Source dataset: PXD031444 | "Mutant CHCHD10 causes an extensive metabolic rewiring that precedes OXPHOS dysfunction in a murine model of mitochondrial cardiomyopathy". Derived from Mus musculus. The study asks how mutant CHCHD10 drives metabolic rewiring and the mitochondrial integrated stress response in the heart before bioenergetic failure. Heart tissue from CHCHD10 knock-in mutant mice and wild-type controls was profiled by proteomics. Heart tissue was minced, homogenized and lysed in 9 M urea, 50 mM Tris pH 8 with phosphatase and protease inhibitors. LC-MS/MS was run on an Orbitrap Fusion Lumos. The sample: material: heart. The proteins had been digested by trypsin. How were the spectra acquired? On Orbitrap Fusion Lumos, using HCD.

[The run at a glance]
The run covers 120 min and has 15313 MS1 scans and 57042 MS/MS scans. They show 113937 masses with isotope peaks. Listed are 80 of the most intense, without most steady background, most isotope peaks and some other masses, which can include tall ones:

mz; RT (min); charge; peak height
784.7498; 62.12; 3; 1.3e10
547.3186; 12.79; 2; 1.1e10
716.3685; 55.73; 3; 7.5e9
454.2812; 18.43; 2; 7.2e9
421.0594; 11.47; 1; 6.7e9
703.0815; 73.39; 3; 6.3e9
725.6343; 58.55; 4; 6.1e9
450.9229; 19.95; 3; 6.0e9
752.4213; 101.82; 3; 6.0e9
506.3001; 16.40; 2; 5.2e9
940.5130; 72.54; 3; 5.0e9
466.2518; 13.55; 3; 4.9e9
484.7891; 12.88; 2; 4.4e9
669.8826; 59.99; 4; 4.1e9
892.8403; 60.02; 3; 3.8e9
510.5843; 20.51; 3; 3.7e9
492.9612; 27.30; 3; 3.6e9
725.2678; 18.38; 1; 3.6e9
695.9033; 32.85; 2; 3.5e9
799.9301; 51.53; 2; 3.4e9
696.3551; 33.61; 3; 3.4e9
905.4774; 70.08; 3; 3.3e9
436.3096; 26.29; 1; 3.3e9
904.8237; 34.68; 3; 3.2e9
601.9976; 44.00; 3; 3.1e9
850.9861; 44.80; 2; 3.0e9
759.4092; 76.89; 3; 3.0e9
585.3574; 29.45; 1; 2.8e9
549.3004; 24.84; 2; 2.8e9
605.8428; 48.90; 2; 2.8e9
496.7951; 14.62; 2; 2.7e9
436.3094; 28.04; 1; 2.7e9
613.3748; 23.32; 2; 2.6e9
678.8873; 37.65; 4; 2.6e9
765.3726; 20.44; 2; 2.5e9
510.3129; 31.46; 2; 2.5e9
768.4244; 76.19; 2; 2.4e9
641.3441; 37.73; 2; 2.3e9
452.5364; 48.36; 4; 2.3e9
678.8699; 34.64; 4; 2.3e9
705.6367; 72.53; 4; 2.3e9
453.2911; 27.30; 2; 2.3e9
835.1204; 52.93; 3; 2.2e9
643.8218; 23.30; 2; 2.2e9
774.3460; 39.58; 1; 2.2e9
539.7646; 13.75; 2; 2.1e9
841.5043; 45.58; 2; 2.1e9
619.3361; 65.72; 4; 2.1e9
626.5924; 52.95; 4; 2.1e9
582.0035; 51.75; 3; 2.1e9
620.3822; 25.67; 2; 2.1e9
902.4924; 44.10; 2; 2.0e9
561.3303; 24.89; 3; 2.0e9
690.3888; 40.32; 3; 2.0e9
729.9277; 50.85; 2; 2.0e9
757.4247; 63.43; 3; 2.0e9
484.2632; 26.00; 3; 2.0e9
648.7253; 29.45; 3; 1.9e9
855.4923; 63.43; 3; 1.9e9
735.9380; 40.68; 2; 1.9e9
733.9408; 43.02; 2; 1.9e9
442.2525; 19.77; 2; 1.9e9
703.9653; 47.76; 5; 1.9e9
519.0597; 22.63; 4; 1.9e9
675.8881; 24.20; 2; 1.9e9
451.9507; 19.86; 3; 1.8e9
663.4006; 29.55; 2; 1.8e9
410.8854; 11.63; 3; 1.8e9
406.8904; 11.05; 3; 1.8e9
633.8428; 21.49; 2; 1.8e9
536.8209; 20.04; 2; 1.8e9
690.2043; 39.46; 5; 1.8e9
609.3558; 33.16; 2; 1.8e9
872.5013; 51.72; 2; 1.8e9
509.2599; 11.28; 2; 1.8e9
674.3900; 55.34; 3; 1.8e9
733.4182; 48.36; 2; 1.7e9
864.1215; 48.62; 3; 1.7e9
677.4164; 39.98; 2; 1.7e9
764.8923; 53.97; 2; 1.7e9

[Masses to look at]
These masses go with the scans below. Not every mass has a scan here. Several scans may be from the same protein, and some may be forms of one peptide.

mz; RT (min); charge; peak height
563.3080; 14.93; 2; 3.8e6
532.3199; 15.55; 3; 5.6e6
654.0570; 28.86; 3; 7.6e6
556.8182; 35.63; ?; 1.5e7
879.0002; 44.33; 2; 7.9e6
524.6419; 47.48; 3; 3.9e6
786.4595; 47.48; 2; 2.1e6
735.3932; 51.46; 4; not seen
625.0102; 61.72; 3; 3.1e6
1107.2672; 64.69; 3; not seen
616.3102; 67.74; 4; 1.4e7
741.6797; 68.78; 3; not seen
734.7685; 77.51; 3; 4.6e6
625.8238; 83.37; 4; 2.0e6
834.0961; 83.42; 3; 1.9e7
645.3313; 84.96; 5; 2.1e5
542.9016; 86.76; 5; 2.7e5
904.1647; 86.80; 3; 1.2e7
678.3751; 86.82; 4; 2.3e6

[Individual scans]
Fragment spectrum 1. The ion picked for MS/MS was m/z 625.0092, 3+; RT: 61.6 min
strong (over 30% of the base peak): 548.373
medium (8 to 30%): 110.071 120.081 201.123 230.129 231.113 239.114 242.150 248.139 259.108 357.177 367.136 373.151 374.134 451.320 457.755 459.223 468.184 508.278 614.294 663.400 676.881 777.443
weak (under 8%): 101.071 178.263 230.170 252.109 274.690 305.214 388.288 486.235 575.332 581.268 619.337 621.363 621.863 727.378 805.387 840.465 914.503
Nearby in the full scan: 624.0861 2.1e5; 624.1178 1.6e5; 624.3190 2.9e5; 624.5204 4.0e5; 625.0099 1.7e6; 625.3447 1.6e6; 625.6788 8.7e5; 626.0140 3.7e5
Putative peptide: QFDIQLLTHNDPK[TMTpro] [firm, 99%]
Assignments:
101.071 → a1
110.071 → imm(H)
120.081 → imm(F)
239.114 → internal TH
242.150 → internal IQ
248.139 → a2
252.109 → internal HN
259.108 → b2-NH3
274.690 → y2++
305.214 → tag ion
357.177 → internal DIQ
367.136 → internal HND
373.151 → b3-H2O
374.134 → b3-NH3
451.320 → y1
457.755 → y5++
468.184 → internal THND
486.235 → b4-H2O
508.278 → y6++
548.373 → y2
614.294 → b5-H2O
619.337 → precursor-NH3+++
621.363 → y8++
621.863 → y8++ 13C
663.400 → y3
676.881 → y9-NH3++
727.378 → b6-H2O
777.443 → y4
840.465 → b7-H2O
914.503 → y5

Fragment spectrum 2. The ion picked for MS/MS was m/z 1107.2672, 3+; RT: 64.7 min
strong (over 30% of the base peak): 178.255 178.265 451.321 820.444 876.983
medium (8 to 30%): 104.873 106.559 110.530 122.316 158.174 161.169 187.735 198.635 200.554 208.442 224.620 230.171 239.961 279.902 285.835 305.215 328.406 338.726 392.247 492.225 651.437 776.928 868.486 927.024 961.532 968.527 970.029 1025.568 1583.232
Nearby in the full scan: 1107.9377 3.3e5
Putative peptide: [TMTpro]-SLDK[TMTpro]ENQESLVSLNEGGMETVK[TMTpro] [good, 90%]
Assignments:
305.215 → tag ion
392.247 → b1
451.321 → y1
651.437 → y3
776.928 → b8++
820.444 → b9++
876.983 → b10++
961.532 → b12-NH3++
970.029 → b12++
1025.568 → y7

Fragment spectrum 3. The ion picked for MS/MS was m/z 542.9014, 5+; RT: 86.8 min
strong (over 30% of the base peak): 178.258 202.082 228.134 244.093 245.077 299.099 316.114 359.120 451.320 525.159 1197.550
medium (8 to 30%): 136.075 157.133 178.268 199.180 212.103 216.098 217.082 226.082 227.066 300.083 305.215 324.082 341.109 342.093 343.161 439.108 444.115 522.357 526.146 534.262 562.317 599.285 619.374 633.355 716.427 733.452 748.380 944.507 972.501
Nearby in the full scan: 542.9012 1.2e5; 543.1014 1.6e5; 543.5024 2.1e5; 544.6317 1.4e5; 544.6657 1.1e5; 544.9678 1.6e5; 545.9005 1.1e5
Putative peptide: YALNHPDTVEGLVLINIDPNAK[TMTpro] [tentative, 60%]; another sequence or form [tentative, 40%]
Assignments:
136.075 → imm(Y)
305.215 → tag ion
451.320 → y1
522.357 → y2
619.374 → y3-NH3
716.427 → y4-NH3
733.452 → y4
1197.550 → b11

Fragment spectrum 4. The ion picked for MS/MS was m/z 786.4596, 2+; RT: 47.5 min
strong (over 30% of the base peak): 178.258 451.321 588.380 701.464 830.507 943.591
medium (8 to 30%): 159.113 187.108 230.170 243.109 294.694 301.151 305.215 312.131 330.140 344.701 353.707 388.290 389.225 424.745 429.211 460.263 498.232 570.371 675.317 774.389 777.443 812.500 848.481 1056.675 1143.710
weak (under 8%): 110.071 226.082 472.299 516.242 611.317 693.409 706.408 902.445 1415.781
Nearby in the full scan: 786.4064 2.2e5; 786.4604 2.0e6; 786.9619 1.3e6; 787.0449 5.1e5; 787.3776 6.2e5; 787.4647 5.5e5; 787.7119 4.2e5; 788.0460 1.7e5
Putative peptide: SVNQSLLELHK[TMTpro] [firm, 99%]
Assignments:
110.071 → imm(H)
159.113 → a2
187.108 → b2
243.109 → internal NQ
301.151 → b3
305.215 → tag ion
312.131 → internal NQS-H2O
330.140 → internal NQS
429.211 → b4
451.321 → y1
472.299 → y5++
498.232 → b5-H2O
516.242 → b5
570.371 → y2-H2O
588.380 → y2
611.317 → b6-H2O
693.409 → y9++
701.464 → y3
812.500 → y4-H2O
830.507 → y4
943.591 → y5
1056.675 → y6
1143.710 → y7

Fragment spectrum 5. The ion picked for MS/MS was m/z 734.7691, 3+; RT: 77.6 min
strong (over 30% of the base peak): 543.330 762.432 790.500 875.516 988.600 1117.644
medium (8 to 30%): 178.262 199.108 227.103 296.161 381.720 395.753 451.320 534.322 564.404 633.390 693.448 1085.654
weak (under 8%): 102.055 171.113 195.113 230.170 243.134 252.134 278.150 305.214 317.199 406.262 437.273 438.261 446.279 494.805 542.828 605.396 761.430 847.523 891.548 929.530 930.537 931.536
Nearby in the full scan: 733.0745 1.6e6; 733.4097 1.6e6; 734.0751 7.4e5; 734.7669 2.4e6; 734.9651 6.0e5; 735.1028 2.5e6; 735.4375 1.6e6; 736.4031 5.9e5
Putative peptide: [TMTpro]-TQVELLEPPTPELK[TMTpro] [firm, 99%]
Assignments:
102.055 → imm(E)
171.113 → internal PT-CO
195.113 → internal PP
199.108 → internal PT
227.103 → internal EP
243.134 → internal EL
278.150 → internal PPT-H2O
296.161 → internal PPT
305.214 → tag ion
395.753 → y4++
406.262 → b1
437.273 → y5-H2O++
446.279 → y5++
451.320 → y1
494.805 → y6++
534.322 → b2
543.330 → y7++
564.404 → y2
605.396 → a3
633.390 → b3
693.448 → y3
762.432 → b4
790.500 → y4
847.523 → a5
875.516 → b5
891.548 → y5
988.600 → b6
1085.654 → y7
1117.644 → b7

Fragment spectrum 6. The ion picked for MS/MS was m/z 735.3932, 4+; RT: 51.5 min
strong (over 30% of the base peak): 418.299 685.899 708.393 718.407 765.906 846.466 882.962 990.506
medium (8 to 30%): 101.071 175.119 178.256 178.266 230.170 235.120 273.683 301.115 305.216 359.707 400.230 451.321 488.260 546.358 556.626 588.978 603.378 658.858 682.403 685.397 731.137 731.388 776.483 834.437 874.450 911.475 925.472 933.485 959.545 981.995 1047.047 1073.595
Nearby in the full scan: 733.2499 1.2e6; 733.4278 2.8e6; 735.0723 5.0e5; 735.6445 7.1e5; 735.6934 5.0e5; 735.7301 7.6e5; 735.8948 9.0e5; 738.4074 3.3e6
Putative peptide: [TMTpro]-LQGDQINTPHDVLVEYQQRPQR [firm, 99%]
Assignments:
101.071 → imm(Q)
175.119 → y1
235.120 → internal PH
301.115 → internal QGD
305.216 → tag ion
400.230 → y3
418.299 → b1
488.260 → y7++
546.358 → b2
556.626 → y13+++
588.978 → y14+++
603.378 → b3
658.858 → y10++
708.393 → y11++
718.407 → b4
731.137 → precursor-NH3++++
731.388 → precursor-NH3++++ 13C
765.906 → y12++
834.437 → y13++
846.466 → b5
874.450 → y14-NH3++
882.962 → y14++
933.485 → y15++
959.545 → b6
981.995 → y16-NH3++
990.506 → y16++
1047.047 → y17++
1073.595 → b7

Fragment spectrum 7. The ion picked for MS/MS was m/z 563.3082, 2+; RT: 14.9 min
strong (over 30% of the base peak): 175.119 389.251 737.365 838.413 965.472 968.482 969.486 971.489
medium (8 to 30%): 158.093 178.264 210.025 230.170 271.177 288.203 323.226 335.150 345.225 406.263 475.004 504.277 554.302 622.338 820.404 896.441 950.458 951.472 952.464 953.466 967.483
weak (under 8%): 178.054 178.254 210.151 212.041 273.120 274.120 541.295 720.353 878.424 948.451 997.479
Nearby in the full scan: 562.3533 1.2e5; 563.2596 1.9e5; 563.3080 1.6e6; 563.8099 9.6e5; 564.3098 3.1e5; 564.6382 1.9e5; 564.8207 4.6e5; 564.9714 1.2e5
Putative peptide: [TMTpro]-TSEDTIR [firm, 99%]
Assignments:
158.093 → y1-NH3
175.119 → y1
271.177 → y2-NH3
288.203 → y2
389.251 → y3
406.263 → b1
504.277 → y4
554.302 → precursor-H2O++
622.338 → b3
720.353 → y6
737.365 → b4
820.404 → b5-H2O
838.413 → b5

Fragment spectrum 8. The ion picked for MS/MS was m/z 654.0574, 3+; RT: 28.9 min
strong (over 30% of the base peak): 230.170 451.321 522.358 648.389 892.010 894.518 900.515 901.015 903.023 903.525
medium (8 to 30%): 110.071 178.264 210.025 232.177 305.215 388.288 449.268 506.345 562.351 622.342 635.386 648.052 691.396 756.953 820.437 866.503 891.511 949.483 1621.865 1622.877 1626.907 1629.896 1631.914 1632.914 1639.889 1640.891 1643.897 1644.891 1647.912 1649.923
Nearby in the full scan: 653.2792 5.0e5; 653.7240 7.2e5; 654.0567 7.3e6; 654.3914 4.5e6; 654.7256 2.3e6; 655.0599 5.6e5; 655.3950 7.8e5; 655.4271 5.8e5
Putative peptide: K[TMTpro]EEEEK[TMTpro]QK[TMTpro] [fair, 70%]; [TMTpro]-KEEEEK[TMTpro]QK[TMTpro] [speculative, 5%]; another sequence or form [speculative, 25%]
Positional isomers that this scan does not fully resolve.
Assignments (best match):
305.215 → tag ion
451.321 → y1
506.345 → y3++
562.351 → b2
635.386 → y5++
648.052 → precursor-H2O+++
648.389 → precursor-NH3+++
691.396 → b3
820.437 → b4
949.483 → b5

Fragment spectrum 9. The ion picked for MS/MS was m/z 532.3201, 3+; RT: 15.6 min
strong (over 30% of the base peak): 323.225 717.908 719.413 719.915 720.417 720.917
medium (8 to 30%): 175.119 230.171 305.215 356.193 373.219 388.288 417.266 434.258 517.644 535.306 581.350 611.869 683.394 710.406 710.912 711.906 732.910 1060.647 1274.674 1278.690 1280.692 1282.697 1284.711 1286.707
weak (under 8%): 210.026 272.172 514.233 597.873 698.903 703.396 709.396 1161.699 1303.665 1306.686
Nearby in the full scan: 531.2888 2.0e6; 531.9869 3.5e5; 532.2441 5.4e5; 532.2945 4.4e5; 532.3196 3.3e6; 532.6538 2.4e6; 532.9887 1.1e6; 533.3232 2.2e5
Putative peptide: [TMTpro]-ETPASK[TMTpro]PTR [firm, 99%]
Assignments:
175.119 → y1
305.215 → tag ion
356.193 → y3-NH3
373.219 → y3
434.258 → b1
535.306 → b2
581.350 → y8++
611.869 → b6++
703.396 → b4
1060.647 → y7
1161.699 → y8

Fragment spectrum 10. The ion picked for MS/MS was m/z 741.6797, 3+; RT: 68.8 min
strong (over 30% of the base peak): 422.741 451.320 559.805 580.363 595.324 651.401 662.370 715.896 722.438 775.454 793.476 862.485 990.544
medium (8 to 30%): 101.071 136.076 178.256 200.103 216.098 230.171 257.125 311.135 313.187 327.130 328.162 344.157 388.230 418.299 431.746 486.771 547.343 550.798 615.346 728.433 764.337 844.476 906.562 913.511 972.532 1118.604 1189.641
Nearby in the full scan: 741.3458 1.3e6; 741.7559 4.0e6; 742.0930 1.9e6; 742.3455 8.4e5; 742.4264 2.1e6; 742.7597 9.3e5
Putative peptide: [TMTpro]-YFLQGMGYM[Oxidation]ASSC[Carbamidomethyl]MTR [speculative, 30%]; [TMTpro]-YFLQGMGYMASSC[Carbamidomethyl]M[Oxidation]TR [speculative, 20%]; [TMTpro]-YFLQGM[Oxidation]GYMASSC[Carbamidomethyl]MTR [speculative, 10%]; another sequence or form [tentative, 40%]
Positional isomers that this scan does not fully resolve.
Assignments (best match):
101.071 → imm(Q)
136.076 → imm(Y)
615.346 → b2
728.433 → b3
913.511 → b5
Another precursor seems to contribute: [TMTpro]-IEDLSQQAQLAAAEK[TMTpro], 3+, precursor 741.76. Ions: y1 451.320, b2 547.343, y2 580.363, y3 651.401, b3 662.370, y4 722.438, b4 775.454, y5 793.476, b5 862.485, y6 906.562, b6 990.544, b7 1118.604, b8 1189.641

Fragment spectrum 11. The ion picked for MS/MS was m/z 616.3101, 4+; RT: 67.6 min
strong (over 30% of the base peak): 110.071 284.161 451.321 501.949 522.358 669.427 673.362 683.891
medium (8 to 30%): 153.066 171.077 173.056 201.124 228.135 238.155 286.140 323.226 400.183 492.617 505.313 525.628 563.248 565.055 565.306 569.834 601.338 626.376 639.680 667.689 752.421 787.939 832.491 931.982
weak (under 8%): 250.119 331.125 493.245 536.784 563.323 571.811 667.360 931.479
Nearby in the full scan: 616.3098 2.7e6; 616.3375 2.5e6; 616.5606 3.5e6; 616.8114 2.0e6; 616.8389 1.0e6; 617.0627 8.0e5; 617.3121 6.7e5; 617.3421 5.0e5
Putative peptide: none found

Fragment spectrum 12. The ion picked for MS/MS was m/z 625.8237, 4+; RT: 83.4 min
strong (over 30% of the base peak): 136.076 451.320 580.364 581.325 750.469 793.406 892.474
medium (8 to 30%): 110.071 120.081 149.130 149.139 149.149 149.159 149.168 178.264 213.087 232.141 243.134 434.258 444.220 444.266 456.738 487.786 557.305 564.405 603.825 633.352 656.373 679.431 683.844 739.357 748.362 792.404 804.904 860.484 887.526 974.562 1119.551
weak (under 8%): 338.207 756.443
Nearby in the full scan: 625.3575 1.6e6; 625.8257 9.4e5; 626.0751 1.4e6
Putative peptide: [TMTpro]-EFPDVLEC[Carbamidomethyl]TMSHAVEK[TMTpro] [firm, 99%]
Assignments:
110.071 → imm(H)
120.081 → imm(F)
213.087 → internal PD
243.134 → internal LE
434.258 → b1
444.266 → y5++
451.320 → y1
487.786 → y6++
580.364 → y2
581.325 → b2
603.825 → y8++
679.431 → y3
683.844 → y9++
739.357 → y10-H2O++
748.362 → y10++
750.469 → y4
793.406 → b4
804.904 → y11++
887.526 → y5
892.474 → b5
974.562 → y6

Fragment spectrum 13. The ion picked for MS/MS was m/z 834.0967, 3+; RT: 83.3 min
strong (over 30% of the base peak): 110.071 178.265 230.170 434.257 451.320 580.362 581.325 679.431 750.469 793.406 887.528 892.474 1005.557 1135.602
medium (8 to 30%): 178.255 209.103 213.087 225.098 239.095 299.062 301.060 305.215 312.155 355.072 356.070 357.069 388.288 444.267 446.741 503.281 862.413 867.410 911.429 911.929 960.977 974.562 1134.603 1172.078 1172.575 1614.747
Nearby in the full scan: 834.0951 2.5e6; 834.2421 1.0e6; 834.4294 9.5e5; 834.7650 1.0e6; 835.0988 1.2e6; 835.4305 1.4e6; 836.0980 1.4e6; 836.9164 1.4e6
The same neutral mass as scan 12, in a different charge state and at about the same time. Shared peaks include that scan's b5, y1, y2, y3, y4, y5, y5++ and y6.
Putative peptide: [TMTpro]-EFPDVLEC[Carbamidomethyl]TMSHAVEK[TMTpro] [firm, 99%]
Assignments:
110.071 → imm(H)
209.103 → internal HA
213.087 → internal PD
225.098 → internal SH
305.215 → tag ion
312.155 → internal PDV
434.257 → b1
444.267 → y5++
451.320 → y1
580.362 → y2
581.325 → b2
679.431 → y3
750.469 → y4
793.406 → b4
887.528 → y5
892.474 → b5
911.429 → b13++
911.929 → b13++ 13C
974.562 → y6
1005.557 → b6
1134.603 → b7
1135.602 → b7 13C

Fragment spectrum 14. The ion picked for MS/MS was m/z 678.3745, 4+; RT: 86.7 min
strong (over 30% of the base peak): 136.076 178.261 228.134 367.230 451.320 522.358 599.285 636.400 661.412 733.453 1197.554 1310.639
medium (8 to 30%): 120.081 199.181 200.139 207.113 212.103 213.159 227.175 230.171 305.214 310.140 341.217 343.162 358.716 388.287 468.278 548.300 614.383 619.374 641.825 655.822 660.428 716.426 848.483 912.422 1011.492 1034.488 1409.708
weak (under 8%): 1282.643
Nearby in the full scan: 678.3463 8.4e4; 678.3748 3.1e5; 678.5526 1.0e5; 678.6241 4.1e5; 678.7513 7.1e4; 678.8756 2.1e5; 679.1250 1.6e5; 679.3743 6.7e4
Putative peptide: YALNHPDTVEGLVLINIDPNAK[TMTpro] [firm, 99%]
Assignments:
136.076 → imm(Y)
199.181 → internal LI-CO
200.139 → internal LN-CO
207.113 → a2
212.103 → internal PN
213.159 → internal LV
227.175 → internal LI
228.134 → internal LN
305.214 → tag ion
341.217 → internal LIN
343.162 → internal NID
358.716 → y4-NH3++
367.230 → y4++
451.320 → y1
522.358 → y2
619.374 → y3-NH3
636.400 → y3
655.822 → b12++
716.426 → y4-NH3
733.453 → y4
848.483 → y5
912.422 → b8
1011.492 → b9
1197.554 → b11
1282.643 → a12
1310.639 → b12
1409.708 → b13

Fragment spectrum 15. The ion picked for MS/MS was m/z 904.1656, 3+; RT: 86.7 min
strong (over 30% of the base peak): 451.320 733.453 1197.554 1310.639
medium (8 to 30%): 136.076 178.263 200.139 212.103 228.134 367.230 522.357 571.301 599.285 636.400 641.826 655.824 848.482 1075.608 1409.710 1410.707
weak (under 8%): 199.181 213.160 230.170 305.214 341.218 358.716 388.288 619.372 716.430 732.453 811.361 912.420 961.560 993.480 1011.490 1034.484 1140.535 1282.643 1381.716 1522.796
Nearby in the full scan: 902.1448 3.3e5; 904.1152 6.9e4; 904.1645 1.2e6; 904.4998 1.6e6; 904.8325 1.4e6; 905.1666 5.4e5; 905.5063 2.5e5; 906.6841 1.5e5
The same neutral mass as scan 14, in a different charge state and at about the same time. Recurring here: scan 14's b12++, b13, y1, y2, y3, y4, y4++ and y5.
Putative peptide: YALNHPDTVEGLVLINIDPNAK[TMTpro] [firm, 99%]
Assignments:
136.076 → imm(Y)
200.139 → internal LN-CO
212.103 → internal PN
213.160 → internal LV
228.134 → internal LN
305.214 → tag ion
341.218 → internal LIN
358.716 → y4-NH3++
367.230 → y4++
451.320 → y1
522.357 → y2
619.372 → y3-NH3
636.400 → y3
655.824 → b12++
716.430 → y4-NH3
733.453 → y4
848.482 → y5
912.420 → b8
961.560 → y6
993.480 → b9-H2O
1011.490 → b9
1075.608 → y7
1140.535 → b10
1197.554 → b11
1282.643 → a12
1310.639 → b12
1381.716 → a13
1409.710 → b13
1410.707 → b13 13C
1522.796 → b14

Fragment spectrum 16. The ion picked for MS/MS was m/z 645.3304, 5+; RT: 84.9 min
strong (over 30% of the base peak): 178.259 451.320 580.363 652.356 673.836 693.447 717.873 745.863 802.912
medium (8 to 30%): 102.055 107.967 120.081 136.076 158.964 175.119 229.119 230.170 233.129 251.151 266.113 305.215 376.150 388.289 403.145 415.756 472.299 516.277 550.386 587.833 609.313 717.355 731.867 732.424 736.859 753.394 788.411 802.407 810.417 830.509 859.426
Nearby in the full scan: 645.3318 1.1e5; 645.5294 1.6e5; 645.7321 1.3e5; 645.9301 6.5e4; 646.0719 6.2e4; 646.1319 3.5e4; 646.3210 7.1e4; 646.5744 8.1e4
Putative peptide: K[TMTpro]PDRDDWESGLNAMEC[Carbamidomethyl]ALHLEK[TMTpro] [good, 95%]; [TMTpro]-KPDRDDWESGLNAMEC[Carbamidomethyl]ALHLEK[TMTpro] [speculative, 5%]
Positional isomers that this scan does not fully resolve.
Assignments (best match):
102.055 → imm(E)
251.151 → internal LH
305.215 → tag ion
415.756 → y4++
451.320 → y1
472.299 → y5++
516.277 → b6++
580.363 → y2
587.833 → y7++
609.313 → b7++
652.356 → y8++
673.836 → b8++
693.447 → y3
717.355 → b9++
717.873 → y9++
736.859 → b10-H2O++
745.863 → b10++
753.394 → y10++
802.407 → b11++
802.912 → b11++ 13C
810.417 → y11++
830.509 → y4
859.426 → b12++

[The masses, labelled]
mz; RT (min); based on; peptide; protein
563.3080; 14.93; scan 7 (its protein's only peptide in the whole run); [TMTpro]-TSEDTIR; Mrrf (rests on one peptide)
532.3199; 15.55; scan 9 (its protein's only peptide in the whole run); [TMTpro]-ETPASK[TMTpro]PTR; Rcsd1 (rests on one peptide)
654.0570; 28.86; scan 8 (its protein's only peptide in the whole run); K[TMTpro]EEEEK[TMTpro]QK[TMTpro] (uncertain); Itsn2, if the peptide is right (rests on one peptide)
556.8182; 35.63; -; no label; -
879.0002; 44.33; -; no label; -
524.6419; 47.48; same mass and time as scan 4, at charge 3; SVNQSLLELHK[TMTpro]; Fth1
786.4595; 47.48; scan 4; SVNQSLLELHK[TMTpro]; Fth1
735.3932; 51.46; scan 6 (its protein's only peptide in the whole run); [TMTpro]-LQGDQINTPHDVLVEYQQRPQR; Upp1 (rests on one peptide)
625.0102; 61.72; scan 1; QFDIQLLTHNDPK[TMTpro]; Gclm
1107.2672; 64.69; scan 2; [TMTpro]-SLDK[TMTpro]ENQESLVSLNEGGMETVK[TMTpro]; Nes
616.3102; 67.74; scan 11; no label; -
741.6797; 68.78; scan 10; [TMTpro]-YFLQGMGYM[Oxidation]ASSC[Carbamidomethyl]MTR (only a guess); Ndrg2, if the peptide is right
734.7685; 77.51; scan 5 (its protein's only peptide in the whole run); [TMTpro]-TQVELLEPPTPELK[TMTpro]; Gys1 (rests on one peptide)
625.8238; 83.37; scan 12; [TMTpro]-EFPDVLEC[Carbamidomethyl]TMSHAVEK[TMTpro]; Gclm
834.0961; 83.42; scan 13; [TMTpro]-EFPDVLEC[Carbamidomethyl]TMSHAVEK[TMTpro]; Gclm
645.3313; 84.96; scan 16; K[TMTpro]PDRDDWESGLNAMEC[Carbamidomethyl]ALHLEK[TMTpro] (site uncertain); Fth1
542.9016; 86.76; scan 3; YALNHPDTVEGLVLINIDPNAK[TMTpro] (uncertain); Ndrg2, if the peptide is right
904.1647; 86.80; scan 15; YALNHPDTVEGLVLINIDPNAK[TMTpro]; Ndrg2
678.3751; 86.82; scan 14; YALNHPDTVEGLVLINIDPNAK[TMTpro]; Ndrg2

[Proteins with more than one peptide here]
- Scans 1, 12 and 13: 2 peptides of Glutamate--cysteine ligase regulatory subunit (Gclm, O09172). These scans cover residues 65-80 and 206-218 of its 274 residues.
- Scans 4 and 16: 2 peptides of Ferritin heavy chain (Fth1, P09528). These scans cover residues 88-120 of its 182 residues.